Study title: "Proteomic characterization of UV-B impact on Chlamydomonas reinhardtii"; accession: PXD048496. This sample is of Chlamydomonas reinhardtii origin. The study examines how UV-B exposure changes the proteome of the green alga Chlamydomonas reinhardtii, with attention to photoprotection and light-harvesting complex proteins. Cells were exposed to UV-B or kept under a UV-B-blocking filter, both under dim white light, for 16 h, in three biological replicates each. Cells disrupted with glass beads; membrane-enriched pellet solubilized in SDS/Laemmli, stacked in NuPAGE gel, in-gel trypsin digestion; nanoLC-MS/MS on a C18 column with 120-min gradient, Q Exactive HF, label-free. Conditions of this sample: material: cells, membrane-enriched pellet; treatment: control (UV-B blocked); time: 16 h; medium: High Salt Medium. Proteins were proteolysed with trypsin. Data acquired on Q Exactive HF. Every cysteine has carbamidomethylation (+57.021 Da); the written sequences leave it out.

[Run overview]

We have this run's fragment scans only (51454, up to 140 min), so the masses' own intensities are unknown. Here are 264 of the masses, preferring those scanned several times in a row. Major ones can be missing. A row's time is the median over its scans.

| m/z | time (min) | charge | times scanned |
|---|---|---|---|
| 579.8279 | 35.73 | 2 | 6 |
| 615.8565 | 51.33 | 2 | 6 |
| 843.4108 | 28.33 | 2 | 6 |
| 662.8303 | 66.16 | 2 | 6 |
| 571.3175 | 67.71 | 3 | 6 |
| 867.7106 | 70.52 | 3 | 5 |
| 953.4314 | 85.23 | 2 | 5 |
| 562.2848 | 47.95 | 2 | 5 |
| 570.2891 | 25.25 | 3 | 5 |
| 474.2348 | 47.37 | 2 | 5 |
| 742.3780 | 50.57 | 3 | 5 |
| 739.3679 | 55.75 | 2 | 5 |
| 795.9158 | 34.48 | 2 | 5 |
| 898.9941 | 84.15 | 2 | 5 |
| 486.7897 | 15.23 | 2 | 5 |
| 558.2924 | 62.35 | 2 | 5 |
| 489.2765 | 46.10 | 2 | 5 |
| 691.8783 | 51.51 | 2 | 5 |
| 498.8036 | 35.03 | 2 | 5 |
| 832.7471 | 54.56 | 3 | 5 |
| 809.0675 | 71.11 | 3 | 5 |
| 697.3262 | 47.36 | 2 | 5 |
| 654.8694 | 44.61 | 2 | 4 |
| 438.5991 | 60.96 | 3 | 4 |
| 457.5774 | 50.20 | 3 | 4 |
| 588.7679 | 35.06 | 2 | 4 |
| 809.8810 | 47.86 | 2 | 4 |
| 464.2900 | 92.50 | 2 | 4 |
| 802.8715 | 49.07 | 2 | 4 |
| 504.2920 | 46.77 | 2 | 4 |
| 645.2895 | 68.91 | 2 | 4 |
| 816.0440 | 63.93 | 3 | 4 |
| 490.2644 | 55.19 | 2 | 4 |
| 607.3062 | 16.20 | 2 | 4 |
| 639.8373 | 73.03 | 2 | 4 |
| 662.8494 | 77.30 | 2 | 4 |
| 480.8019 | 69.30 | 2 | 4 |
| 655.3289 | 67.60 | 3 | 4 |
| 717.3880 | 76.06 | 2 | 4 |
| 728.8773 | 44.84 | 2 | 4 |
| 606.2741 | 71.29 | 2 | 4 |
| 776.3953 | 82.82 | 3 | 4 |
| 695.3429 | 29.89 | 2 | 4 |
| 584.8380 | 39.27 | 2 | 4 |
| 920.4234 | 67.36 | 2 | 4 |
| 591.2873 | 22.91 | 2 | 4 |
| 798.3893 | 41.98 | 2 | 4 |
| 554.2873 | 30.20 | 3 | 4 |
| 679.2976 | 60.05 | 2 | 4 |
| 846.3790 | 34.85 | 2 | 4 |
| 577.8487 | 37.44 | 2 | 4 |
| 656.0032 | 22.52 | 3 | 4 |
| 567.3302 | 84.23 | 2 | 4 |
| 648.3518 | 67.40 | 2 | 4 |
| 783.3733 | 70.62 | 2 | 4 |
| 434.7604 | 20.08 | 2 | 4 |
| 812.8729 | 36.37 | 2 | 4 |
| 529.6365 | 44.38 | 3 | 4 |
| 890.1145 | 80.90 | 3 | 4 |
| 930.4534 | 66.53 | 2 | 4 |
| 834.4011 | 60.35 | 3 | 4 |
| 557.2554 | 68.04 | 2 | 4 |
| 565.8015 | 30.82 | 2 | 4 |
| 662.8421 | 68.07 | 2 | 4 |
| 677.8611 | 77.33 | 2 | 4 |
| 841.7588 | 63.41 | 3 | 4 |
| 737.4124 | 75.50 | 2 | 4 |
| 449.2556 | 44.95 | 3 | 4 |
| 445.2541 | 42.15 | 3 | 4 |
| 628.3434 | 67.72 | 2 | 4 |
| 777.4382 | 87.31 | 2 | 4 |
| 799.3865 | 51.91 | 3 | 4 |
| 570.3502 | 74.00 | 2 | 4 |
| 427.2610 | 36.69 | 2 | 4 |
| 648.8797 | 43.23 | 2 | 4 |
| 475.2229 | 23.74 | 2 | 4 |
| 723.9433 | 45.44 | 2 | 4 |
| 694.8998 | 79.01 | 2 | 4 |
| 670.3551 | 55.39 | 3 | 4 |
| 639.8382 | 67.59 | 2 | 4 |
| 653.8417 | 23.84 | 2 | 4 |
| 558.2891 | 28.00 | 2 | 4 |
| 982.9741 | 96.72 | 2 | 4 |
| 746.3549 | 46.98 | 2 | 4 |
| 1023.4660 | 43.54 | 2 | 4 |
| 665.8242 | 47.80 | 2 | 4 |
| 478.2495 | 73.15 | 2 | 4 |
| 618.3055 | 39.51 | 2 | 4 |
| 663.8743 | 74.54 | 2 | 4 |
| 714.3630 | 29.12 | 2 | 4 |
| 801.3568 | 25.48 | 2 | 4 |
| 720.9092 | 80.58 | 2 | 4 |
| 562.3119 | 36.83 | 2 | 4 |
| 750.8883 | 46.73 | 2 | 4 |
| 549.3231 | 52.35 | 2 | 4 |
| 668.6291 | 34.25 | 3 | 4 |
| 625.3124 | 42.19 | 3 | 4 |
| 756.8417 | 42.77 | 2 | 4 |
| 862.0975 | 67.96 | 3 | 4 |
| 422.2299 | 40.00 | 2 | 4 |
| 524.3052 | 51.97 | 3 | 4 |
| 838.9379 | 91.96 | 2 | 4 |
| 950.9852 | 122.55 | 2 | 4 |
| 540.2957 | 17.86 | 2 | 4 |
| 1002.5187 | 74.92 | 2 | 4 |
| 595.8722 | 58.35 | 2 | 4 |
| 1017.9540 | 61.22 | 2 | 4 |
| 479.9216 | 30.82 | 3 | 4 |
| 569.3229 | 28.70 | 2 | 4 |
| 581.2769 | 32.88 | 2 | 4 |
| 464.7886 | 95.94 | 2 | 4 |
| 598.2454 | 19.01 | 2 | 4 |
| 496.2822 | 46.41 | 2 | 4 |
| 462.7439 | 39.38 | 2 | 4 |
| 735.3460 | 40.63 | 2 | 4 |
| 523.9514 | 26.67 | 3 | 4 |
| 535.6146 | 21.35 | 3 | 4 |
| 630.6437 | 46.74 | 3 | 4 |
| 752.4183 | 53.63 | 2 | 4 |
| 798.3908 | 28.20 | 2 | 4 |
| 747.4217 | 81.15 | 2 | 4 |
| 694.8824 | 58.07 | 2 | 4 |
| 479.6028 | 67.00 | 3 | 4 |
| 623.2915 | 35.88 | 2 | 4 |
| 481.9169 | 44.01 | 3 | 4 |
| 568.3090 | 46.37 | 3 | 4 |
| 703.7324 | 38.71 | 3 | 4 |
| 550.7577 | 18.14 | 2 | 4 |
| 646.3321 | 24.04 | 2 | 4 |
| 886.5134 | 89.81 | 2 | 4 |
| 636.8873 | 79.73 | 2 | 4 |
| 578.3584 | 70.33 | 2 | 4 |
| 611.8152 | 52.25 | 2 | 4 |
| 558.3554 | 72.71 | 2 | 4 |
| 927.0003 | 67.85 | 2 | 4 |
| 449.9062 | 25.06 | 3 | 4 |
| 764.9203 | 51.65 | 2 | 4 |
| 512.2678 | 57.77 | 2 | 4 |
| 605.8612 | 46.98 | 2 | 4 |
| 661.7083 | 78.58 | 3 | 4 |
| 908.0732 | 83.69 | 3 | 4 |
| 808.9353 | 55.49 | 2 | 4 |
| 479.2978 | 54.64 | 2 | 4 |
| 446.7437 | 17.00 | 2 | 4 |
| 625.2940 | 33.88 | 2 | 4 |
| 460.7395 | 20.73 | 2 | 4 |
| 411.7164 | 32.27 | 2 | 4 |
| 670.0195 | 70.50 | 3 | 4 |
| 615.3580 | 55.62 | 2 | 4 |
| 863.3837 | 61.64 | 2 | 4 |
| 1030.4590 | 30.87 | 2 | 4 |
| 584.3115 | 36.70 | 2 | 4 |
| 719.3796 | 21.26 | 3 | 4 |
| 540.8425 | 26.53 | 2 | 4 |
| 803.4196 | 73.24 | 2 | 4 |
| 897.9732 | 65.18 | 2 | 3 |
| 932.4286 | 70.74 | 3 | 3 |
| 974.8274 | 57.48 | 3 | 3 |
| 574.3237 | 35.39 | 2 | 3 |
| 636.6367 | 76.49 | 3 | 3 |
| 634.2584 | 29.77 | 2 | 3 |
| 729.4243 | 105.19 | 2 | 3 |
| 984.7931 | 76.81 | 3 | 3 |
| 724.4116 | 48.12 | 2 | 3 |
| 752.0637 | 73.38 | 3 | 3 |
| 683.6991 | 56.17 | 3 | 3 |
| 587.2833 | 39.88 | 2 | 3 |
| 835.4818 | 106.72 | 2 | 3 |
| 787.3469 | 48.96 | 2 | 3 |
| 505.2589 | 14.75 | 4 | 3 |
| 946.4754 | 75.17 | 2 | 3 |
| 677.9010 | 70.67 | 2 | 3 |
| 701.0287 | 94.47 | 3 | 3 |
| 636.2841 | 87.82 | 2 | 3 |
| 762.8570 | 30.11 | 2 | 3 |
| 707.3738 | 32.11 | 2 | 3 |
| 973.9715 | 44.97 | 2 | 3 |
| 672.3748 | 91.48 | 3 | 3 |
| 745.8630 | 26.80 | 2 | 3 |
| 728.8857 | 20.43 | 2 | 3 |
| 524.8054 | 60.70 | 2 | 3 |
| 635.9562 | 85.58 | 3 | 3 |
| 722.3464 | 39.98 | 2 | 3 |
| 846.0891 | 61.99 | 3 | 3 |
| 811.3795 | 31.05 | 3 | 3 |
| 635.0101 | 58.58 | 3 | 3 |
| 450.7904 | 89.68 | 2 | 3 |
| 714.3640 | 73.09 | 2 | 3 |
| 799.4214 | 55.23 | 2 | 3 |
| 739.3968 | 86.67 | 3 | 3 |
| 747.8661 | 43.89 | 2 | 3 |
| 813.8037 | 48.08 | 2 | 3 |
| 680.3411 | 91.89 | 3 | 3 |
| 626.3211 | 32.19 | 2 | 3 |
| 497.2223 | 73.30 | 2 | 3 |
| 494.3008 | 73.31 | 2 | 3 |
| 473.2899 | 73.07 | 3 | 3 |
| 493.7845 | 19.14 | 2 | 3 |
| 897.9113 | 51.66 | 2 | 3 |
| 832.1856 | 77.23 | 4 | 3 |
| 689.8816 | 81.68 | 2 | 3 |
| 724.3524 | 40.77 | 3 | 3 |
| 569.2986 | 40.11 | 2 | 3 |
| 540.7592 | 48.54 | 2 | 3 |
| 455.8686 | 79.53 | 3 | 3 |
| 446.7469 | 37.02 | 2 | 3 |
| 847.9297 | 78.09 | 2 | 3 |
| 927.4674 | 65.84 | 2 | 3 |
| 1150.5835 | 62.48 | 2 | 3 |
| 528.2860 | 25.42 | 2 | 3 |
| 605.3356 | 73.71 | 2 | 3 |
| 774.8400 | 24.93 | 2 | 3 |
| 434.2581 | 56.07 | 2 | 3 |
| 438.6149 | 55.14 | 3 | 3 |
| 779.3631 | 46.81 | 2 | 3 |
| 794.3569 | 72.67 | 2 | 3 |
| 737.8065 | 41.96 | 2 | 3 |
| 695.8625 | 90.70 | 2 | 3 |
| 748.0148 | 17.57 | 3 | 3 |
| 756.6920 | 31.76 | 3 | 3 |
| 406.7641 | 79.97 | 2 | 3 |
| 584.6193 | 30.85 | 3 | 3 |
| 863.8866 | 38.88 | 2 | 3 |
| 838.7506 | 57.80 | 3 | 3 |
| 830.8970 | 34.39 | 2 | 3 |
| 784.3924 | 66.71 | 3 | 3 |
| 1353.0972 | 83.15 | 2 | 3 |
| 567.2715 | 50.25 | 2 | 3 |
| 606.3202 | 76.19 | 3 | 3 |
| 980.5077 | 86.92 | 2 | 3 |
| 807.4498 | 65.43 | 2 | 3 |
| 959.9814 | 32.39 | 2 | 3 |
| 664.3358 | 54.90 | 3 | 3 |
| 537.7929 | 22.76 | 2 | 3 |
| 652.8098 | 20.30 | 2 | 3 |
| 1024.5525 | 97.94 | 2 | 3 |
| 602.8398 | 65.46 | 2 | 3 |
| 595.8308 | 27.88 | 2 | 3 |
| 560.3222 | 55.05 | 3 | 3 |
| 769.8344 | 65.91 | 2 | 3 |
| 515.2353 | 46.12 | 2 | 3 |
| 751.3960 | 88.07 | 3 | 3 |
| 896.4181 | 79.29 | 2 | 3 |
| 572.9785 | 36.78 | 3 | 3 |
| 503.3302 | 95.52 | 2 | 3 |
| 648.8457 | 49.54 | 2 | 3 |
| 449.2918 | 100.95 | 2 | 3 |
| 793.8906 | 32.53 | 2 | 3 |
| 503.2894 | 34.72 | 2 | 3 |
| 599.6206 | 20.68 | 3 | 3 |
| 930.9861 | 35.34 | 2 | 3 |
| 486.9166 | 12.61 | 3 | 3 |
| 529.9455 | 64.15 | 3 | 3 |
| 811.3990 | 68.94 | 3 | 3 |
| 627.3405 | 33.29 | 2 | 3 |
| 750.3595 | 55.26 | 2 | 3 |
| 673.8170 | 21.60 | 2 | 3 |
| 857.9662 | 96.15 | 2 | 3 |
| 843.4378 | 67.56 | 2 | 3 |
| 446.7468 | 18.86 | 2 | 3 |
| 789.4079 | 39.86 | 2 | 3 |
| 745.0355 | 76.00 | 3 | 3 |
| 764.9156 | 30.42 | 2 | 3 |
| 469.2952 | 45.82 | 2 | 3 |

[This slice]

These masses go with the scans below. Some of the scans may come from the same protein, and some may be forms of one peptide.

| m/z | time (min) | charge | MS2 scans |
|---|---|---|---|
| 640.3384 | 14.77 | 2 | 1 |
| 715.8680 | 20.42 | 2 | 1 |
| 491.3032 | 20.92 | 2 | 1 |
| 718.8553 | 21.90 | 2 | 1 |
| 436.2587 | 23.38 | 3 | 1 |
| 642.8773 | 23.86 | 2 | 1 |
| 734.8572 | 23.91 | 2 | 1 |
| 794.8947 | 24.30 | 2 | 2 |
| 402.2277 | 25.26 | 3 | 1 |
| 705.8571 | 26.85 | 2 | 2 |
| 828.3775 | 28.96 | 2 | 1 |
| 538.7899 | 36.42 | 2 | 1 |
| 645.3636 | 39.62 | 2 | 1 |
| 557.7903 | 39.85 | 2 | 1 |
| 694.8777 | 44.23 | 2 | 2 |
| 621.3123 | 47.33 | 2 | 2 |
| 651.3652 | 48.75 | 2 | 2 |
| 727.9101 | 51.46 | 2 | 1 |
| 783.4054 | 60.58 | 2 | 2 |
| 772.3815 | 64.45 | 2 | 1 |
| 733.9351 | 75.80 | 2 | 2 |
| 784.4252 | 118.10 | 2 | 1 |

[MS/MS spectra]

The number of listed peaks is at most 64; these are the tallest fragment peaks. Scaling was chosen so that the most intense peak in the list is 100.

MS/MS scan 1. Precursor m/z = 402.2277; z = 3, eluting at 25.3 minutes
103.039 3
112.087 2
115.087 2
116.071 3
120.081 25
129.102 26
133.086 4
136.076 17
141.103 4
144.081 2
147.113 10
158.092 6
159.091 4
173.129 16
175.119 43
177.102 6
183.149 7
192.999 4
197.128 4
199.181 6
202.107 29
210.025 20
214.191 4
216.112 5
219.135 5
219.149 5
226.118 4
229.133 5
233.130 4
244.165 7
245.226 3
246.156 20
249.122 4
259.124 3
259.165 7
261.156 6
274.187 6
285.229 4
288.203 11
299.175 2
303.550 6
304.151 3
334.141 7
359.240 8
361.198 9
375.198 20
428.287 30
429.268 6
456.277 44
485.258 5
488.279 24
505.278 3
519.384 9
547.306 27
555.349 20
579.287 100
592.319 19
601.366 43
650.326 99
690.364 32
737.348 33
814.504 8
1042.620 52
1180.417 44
Proposed peptide: KIDVVAGFEAR
ID confidence: 99%
Labelled peaks: 579.287: y5, 650.326: y6, 456.277: b4, 175.119: y1, 428.287: a4, 120.081: immonium F, 555.349: b5, 246.156: y2, 375.198: y3, 334.141: internal GFE, 158.092: y1-17, 214.191: a2, 112.087: immonium R-17

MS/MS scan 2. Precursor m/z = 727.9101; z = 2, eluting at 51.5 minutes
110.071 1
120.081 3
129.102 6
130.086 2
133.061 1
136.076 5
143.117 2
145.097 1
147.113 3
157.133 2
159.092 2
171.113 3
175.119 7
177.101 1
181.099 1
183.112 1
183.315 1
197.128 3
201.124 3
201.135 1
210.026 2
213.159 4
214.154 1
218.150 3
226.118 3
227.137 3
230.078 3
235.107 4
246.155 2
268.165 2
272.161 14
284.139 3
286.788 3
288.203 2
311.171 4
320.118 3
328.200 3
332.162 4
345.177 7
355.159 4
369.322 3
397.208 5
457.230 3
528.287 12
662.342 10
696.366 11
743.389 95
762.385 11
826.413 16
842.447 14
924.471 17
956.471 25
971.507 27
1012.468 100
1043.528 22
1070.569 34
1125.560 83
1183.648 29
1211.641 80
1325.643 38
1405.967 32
Proposed peptide: TAVIVEVPALDAEK
ID confidence: 90%
Labelled peaks: 743.389: y7, 1070.569: y10, 1183.648: y11, 971.507: y9, 272.161: b3, 842.447: y8, 129.102: y1-18, 397.208: internal EVPA, 147.113: y1, 268.165: internal VPA, 130.086: y1-17, 145.097: a2

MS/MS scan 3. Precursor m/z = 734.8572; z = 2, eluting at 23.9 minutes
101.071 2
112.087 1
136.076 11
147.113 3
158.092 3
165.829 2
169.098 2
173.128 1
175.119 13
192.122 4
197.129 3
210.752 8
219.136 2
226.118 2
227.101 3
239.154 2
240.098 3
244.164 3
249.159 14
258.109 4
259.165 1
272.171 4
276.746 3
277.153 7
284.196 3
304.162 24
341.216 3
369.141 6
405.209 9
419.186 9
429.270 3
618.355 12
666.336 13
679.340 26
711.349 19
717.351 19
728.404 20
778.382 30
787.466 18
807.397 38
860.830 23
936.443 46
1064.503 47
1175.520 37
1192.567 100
Proposed peptide: LYQQEQFIDER
ID confidence: 99%
Labelled peaks: 1192.567: y9, 1064.503: y8, 936.443: y7, 807.397: y6, 1175.520: y9-17, 679.340: y5, 304.162: y2, 249.159: a2, 175.119: y1, 136.076: immonium Y, 419.186: y3, 405.209: b3, 277.153: b2, 258.109: internal QE, 240.098: internal QE-18, 158.092: y1-17, 101.071: immonium Q, 112.087: immonium R-17

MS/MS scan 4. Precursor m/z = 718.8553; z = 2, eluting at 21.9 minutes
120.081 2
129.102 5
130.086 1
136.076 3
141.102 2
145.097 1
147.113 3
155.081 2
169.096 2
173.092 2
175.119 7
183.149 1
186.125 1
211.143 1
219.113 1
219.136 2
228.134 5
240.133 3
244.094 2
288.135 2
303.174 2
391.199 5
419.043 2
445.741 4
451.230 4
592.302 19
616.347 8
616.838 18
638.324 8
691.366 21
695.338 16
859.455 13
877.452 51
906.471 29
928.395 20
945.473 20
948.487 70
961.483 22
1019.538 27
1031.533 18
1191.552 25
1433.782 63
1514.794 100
Proposed peptide: ATAGDAAWVSATSAR as its M+2 isotope
ID confidence: 99%
Labelled peaks: 948.487: y9, 877.452: y8, 1019.538: y10, 691.366: y7, 592.302: y6, 175.119: y1, 155.081: b2-18, 244.094: internal AGD, 173.092: b2, 145.097: a2

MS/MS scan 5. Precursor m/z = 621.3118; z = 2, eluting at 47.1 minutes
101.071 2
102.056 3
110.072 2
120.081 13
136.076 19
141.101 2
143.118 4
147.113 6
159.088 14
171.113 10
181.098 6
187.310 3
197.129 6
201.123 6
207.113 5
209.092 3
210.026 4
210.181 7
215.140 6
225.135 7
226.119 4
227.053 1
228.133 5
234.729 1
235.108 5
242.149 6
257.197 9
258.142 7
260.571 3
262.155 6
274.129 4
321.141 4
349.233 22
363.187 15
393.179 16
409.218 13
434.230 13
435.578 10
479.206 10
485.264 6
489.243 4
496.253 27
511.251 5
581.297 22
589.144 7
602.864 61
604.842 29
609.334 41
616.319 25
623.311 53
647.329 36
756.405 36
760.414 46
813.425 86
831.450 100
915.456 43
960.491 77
Proposed peptide: EPTTGFLSFSR
ID confidence: 99%
Labelled peaks: 813.425: y7, 609.334: y5, 756.405: y6, 496.253: y4, 120.081: immonium F, 409.218: y3, 262.155: y2, 209.092: b2-18, 102.056: a1

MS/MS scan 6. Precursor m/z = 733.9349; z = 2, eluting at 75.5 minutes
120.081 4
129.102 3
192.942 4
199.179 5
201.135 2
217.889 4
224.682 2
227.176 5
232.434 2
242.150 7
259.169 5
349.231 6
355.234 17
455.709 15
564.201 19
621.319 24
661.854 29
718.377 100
Proposed peptide: LIQLPALPPTFEK
ID confidence: 90%
Labelled peaks: 718.377: y6, 621.319: y5, 355.234: b3, 242.150: internal IQ, 199.179: a2, 227.176: b2, 120.081: immonium F, 129.102: y1-18

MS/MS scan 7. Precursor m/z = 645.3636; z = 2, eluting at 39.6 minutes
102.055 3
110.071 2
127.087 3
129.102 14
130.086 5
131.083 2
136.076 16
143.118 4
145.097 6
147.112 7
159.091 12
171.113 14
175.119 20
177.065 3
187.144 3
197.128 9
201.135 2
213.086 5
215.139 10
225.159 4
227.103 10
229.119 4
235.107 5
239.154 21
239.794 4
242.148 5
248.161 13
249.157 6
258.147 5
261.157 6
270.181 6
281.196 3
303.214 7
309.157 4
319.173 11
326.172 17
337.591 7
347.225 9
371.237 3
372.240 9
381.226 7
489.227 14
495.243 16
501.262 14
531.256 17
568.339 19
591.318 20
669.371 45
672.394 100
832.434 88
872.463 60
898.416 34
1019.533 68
Proposed peptide: unassigned

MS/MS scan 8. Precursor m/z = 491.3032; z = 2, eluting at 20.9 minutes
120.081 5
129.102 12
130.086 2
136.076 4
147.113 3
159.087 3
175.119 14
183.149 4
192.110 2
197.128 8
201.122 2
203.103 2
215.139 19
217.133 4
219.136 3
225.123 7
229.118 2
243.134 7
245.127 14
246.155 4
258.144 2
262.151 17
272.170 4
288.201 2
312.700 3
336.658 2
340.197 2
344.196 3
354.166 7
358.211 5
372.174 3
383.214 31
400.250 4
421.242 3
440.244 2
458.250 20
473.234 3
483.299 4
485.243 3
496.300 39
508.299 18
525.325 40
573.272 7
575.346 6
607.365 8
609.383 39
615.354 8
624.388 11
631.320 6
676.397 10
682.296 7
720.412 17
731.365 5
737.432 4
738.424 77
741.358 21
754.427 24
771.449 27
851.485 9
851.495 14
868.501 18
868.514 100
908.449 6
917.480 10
Proposed peptide: LPFVPRPR
ID confidence: 99%
Labelled peaks: 868.514: y7, 525.325: y4, 771.449: y6, 754.427: y6-17, 508.299: y4-17, 175.119: y1, 624.388: y5, 851.485: y7-17, 607.365: y5-17, 120.081: immonium F, 358.211: b3, 183.149: a2, 272.170: y2, 344.196: internal PFV, 312.700: y5(2+), 340.197: b3-18

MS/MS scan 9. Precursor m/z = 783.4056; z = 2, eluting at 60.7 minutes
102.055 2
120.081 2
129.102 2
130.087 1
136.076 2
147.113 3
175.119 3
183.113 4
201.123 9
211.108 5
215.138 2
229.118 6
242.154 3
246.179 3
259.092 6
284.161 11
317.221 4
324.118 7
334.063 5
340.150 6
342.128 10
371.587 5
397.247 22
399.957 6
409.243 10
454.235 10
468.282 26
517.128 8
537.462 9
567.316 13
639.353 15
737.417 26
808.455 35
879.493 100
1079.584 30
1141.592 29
Proposed peptide: EVEETVAAVASAYVK
ID confidence: 99%
Labelled peaks: 879.493: y9, 808.455: y8, 737.417: y7, 567.316: y5, 409.243: y3, 201.123: a2, 340.150: b3-18, 259.092: internal EE, 229.118: b2, 211.108: b2-18, 147.113: y1, 246.179: y2, 136.076: immonium Y, 129.102: y1-18, 102.055: a1, 130.087: y1-17

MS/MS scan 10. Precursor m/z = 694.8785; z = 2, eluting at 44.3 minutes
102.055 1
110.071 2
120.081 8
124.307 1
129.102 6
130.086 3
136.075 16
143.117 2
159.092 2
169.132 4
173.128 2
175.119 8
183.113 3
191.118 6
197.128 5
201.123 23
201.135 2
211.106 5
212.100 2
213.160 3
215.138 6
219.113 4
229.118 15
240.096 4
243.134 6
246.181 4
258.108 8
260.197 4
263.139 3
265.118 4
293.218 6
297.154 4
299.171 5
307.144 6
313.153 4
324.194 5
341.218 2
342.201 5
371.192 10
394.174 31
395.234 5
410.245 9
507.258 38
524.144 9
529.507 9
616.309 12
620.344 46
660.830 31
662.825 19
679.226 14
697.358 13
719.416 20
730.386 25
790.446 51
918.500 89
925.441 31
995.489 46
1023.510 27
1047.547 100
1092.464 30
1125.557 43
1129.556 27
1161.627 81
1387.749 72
Proposed peptide: EVLEQAVLLSCK
ID confidence: 99%
Labelled peaks: 1047.547: y9, 918.500: y8, 790.446: y7, 620.344: y5, 507.258: y4, 394.174: y3, 201.123: a2, 719.416: y6, 229.118: b2, 371.192: internal LEQ, 258.108: internal EQ, 307.144: y2, 129.102: y1-18, 215.138: internal LE-28, 243.134: internal LE, 342.201: b3, 211.106: b2-18, 299.171: internal QAV, 324.194: b3-18, 240.096: internal EQ-18, 213.160: internal VL, 130.086: y1-17, 102.055: a1

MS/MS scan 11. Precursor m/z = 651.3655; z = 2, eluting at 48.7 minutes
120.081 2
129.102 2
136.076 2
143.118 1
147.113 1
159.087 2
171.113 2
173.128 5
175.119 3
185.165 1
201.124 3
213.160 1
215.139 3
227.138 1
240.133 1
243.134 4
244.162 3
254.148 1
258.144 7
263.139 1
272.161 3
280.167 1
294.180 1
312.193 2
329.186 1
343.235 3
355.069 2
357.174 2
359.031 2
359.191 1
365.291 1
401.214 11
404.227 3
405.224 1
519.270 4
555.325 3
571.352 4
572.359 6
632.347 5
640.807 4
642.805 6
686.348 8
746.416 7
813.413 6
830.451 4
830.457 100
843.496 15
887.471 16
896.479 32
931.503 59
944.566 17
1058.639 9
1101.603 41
Proposed peptide: SLGITPTLIACR
ID confidence: 99%
Labelled peaks: 830.457: y7, 931.503: y8, 1101.603: y10, 258.144: b3, 632.347: y5, 173.128: a2, 519.270: y4, 201.124: b2, 175.119: y1, 272.161: internal GIT, 215.139: internal IT, 312.193: internal ITP, 171.113: internal LG, 143.118: internal LG-28, 240.133: b3-18, 294.180: internal ITP-18, 254.148: internal GIT-18

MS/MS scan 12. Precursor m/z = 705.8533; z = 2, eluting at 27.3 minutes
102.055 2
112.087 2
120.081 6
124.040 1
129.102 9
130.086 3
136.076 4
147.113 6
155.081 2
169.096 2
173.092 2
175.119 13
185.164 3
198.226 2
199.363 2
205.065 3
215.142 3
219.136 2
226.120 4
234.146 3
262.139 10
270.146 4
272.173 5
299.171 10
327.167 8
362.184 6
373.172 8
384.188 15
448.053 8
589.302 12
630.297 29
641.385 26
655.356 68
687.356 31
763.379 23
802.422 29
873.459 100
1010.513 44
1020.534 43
Proposed peptide: RIQAADFAFEDK
ID confidence: 99%
Labelled peaks: 873.459: b8, 655.356: b6, 1020.534: b9, 802.422: b7, 262.139: y2, 129.102: y1-18, 373.172: y3-18, 120.081: immonium F, 147.113: y1, 130.086: y1-17, 102.055: immonium E, 112.087: immonium R-17

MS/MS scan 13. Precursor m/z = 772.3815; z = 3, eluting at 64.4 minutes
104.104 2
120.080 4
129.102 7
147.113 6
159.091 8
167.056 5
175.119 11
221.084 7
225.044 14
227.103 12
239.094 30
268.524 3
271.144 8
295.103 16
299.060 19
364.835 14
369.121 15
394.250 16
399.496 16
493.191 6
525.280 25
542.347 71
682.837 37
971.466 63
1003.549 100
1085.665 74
Proposed peptide: unknown

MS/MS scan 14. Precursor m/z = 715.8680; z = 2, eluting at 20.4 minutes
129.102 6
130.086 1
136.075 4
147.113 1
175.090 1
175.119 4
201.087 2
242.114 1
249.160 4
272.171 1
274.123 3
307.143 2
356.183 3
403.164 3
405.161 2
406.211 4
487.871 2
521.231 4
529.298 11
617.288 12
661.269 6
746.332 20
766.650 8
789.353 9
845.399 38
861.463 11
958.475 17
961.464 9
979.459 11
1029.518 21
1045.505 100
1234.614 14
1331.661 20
Proposed peptide: VPGSTQLQVDVCK
ID confidence: 99%
Labelled peaks: 1331.661: y12, 1234.614: y11, 129.102: y1-18, 406.211: y3, 307.143: y2, 147.113: y1, 130.086: y1-17

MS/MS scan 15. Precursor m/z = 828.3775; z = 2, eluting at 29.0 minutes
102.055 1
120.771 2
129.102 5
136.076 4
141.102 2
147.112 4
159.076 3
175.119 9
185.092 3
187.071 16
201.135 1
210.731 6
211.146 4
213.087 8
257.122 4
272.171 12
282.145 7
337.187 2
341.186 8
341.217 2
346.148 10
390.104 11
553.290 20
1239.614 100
Proposed peptide: GEETPDYSM[Oxidation]EIQLK
ID confidence: 40%
Also possible: TMRSSPHSTSQDGHK, probability 15%; other, probability 45%
The evidence is split between these peptides.
Labelled peaks for the first candidate: 1239.614: y10, 187.071: b2, 213.087: internal PD, 129.102: y1-18, 147.112: y1, 136.076: immonium Y, 159.076: a2, 185.092: internal PD-28, 102.055: immonium E

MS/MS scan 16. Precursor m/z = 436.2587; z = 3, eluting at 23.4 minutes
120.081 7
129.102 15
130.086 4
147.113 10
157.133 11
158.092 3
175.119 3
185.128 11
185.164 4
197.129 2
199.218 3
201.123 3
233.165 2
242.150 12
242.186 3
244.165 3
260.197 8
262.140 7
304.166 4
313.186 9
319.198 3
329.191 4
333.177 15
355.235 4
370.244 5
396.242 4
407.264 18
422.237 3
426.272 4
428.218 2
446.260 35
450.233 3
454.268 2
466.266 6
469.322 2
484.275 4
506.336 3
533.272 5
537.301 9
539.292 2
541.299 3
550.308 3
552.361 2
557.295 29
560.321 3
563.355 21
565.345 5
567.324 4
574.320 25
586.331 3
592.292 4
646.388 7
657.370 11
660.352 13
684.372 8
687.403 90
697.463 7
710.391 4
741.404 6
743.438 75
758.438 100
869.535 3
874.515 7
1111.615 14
Proposed peptide: LKQLNM[Oxidation]GVFLK
ID confidence: 90%
Labelled peaks: 563.355: y5, 407.264: y3, 129.102: y1-18, 147.113: y1, 260.197: y2, 646.388: y6-64, 120.081: immonium F, 370.244: b3, 130.086: y1-17, 710.391: y6, 242.186: b2, 506.336: y4, 233.165: b4-18(2+)

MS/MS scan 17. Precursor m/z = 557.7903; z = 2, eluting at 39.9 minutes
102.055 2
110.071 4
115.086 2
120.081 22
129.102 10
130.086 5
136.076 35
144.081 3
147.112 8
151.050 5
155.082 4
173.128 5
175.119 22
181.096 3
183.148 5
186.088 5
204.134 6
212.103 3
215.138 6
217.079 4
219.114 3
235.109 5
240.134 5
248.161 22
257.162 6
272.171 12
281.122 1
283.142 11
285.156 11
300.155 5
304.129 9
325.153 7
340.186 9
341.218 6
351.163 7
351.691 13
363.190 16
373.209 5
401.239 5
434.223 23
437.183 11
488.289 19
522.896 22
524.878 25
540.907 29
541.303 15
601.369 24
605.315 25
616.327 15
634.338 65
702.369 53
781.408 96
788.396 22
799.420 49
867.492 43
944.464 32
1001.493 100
Proposed peptide: IGYFSIADTK
ID confidence: 99%
Labelled peaks: 1001.493: y9, 781.408: y7, 634.338: y6, 136.076: immonium Y, 944.464: y8, 434.223: y4, 120.081: immonium F, 248.161: y2, 363.190: y3, 616.327: y6-18, 129.102: y1-18, 147.112: y1, 235.109: internal FS, 300.155: internal IAD, 130.086: y1-17

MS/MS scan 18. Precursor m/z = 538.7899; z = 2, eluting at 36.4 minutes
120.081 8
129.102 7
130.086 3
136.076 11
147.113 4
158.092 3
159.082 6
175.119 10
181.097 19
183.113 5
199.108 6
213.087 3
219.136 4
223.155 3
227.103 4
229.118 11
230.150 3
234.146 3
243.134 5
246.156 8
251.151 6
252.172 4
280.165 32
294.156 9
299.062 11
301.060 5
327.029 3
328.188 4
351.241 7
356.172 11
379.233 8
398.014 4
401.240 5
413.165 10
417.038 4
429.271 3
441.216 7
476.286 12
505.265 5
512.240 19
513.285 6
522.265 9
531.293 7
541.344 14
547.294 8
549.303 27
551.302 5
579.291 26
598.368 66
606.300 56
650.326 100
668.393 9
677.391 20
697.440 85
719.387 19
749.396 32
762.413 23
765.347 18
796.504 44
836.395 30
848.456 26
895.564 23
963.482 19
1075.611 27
Against scan 1, the neutral mass is about 128.10 Da lighter. The peaks in common include scan 1's y1, y2, y5 and y6. Moved by the same mass: scan 1's b4 to 328.188 (b3 here).
Proposed peptide: IDVVAGFEAR
ID confidence: 99%
Labelled peaks: 650.326: y6, 749.396: y7, 848.456: y8, 579.291: y5, 963.482: y9, 229.118: b2, 175.119: y1, 522.265: y4, 246.156: y2, 120.081: immonium F, 328.188: b3, 158.092: y1-17

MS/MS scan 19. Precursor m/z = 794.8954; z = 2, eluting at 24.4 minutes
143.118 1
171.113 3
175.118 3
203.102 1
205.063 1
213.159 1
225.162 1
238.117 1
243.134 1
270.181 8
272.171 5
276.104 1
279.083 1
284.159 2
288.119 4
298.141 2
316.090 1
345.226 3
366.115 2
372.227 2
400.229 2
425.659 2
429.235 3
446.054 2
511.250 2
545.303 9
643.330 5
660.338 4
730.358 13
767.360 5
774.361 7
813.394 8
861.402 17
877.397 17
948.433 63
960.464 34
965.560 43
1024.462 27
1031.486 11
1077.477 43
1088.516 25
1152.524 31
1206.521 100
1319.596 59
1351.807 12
Proposed peptide: GLVLEESSNDAEAVR
ID confidence: 99%
Labelled peaks: 1206.521: y11, 948.433: y9, 1319.596: y12, 1077.477: y10, 861.402: y8, 545.303: y5, 270.181: b3, 774.361: y7, 660.338: y6, 345.226: y3, 175.118: y1, 171.113: b2, 243.134: internal LE, 143.118: a2, 213.159: internal LV

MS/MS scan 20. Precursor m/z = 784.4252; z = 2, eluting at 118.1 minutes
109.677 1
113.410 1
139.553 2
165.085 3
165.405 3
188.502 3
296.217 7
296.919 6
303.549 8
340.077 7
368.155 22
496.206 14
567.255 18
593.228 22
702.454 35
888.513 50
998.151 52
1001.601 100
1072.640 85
Proposed peptide: [Gln->pyro-Glu]-QANAQALADLLTSLR
ID confidence: 90%
Labelled peaks: 1001.601: y9, 1072.640: y10, 888.513: y8, 702.454: y6, 368.155: b4, 567.255: b6, 496.206: b5

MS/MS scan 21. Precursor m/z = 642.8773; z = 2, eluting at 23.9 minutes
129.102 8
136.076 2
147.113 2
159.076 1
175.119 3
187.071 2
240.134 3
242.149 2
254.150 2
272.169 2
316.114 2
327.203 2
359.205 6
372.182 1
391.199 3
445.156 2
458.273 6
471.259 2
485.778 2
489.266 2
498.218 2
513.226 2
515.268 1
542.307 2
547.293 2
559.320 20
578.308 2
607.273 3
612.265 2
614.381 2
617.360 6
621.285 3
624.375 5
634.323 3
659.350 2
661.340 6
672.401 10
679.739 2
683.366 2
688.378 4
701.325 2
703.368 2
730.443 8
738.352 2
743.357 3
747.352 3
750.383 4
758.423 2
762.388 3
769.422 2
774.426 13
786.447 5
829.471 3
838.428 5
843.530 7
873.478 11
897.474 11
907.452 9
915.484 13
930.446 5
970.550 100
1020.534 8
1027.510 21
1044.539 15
Proposed peptide: VSKPVLNMLQR
ID confidence: 95%
Labelled peaks: 970.550: y8, 774.426: y6, 661.340: y5, 175.119: y1, 327.203: internal VLN, 485.778: y8(2+), 547.293: y4

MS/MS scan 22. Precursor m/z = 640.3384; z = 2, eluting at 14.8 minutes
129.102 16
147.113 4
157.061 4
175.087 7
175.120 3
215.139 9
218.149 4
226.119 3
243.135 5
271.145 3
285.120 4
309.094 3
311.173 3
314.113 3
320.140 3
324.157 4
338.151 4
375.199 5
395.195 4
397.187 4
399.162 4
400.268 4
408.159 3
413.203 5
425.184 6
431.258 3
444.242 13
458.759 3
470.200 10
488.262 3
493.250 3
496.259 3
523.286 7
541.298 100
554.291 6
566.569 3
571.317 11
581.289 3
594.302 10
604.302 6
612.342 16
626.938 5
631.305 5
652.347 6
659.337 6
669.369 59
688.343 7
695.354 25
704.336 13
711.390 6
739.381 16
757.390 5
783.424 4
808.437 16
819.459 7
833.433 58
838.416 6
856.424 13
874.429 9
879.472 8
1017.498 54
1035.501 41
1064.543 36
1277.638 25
Proposed peptide: SKGGFYVPPEAK
ID confidence: 90%
Labelled peaks: 541.298: y5, 1064.543: y10, 739.381: b7, 129.102: y1-18, 444.242: y4, 523.286: y5-18, 425.184: internal GGFY, 147.113: y1, 324.157: internal PPE, 395.195: internal PPEA, 218.149: y2

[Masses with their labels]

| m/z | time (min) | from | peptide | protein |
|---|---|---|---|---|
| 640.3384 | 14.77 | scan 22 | SKGGFYVPPEAK | 60S ribosomal protein L7 (A0A2K3D598) |
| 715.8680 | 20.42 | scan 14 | VPGSTQLQVDVCK | Uncharacterized protein (A8I274) |
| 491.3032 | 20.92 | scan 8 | LPFVPRPR | RPL10A |
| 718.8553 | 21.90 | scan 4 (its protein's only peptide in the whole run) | ATAGDAAWVSATSAR as its M+2 isotope | thiamine phosphate synthase (A0A2K3DGU0) (rests on one peptide) |
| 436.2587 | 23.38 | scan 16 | LKQLNM[Oxidation]GVFLK | 60S ribosomal protein L7 (A0A2K3D598) |
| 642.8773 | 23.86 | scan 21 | VSKPVLNMLQR | 60S ribosomal protein L7 (A0A2K3D598) |
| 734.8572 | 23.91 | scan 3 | LYQQEQFIDER | CTP synthase (A0A2K3DF88) |
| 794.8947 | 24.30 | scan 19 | GLVLEESSNDAEAVR | Uncharacterized protein (A8I274) |
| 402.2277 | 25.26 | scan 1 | KIDVVAGFEAR | adenine phosphoribosyltransferase (A8IPS8) |
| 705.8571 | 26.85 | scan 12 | RIQAADFAFEDK | 3'(2'),5'-bisphosphate nucleotidase 1 (A0A2K3DHQ7) |
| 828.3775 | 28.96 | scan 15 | GEETPDYSM[Oxidation]EIQLK (only a guess) | 3'(2'),5'-bisphosphate nucleotidase 1 (A0A2K3DHQ7), if the peptide is right |
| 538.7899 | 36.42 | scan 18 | IDVVAGFEAR | adenine phosphoribosyltransferase (A8IPS8) |
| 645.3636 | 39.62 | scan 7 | unknown | - |
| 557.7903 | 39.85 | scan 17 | IGYFSIADTK | CGL160/ATPI domain-containing protein (A0A2K3E7Y5) |
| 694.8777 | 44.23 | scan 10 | EVLEQAVLLSCK | PCI domain-containing protein (A0A2K3CPH2) |
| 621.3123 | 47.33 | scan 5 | EPTTGFLSFSR | CGL160/ATPI domain-containing protein (A0A2K3E7Y5) |
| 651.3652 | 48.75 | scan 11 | SLGITPTLIACR | CTP synthase (A0A2K3DF88) |
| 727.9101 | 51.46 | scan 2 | TAVIVEVPALDAEK | CGL160/ATPI domain-containing protein (A0A2K3E7Y5) |
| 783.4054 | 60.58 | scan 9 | EVEETVAAVASAYVK | Long-chain-fatty-acid--CoA ligase (A8JH58) |
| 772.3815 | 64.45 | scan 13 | unknown | - |
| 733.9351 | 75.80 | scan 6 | LIQLPALPPTFEK | PCI domain-containing protein (A0A2K3CPH2) |
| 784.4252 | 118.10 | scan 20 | [Gln->pyro-Glu]-QANAQALADLLTSLR | Uncharacterized protein (A8I274) |

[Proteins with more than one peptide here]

- Scans 1 and 18: 2 peptides of adenine phosphoribosyltransferase (CHLRE_17g704850v5, A8IPS8). These scans cover residues 56-66 of its 181 residues.
- Scans 2, 5 and 17: 3 peptides of CGL160/ATPI domain-containing protein (CHLRE_01g049600v5, A0A2K3E7Y5). These scans cover residues 77-86, 139-149 and 236-249 of its 388 residues.
- Scans 3 and 11: 2 peptides of CTP synthase (CHLRE_09g406050v5, A0A2K3DF88). These scans cover residues 209-220 and 469-479 of its 595 residues.
- Scans 6 and 10: 2 peptides of PCI domain-containing protein (CHLRE_17g708300v5, A0A2K3CPH2). These scans cover residues 36-48 and 61-72 of its 265 residues.
- Scans 14, 19 and 20: 3 peptides of Uncharacterized protein (CHLRE_02g097650v5, A8I274). These scans cover residues 29-43, 59-73 and 98-110 of its 421 residues.
- Scans 16, 21 and 22: 3 peptides of 60S ribosomal protein L7 (CHLRE_12g537800v5, A0A2K3D598). These scans cover residues 68-79 and 105-126 of its 239 residues.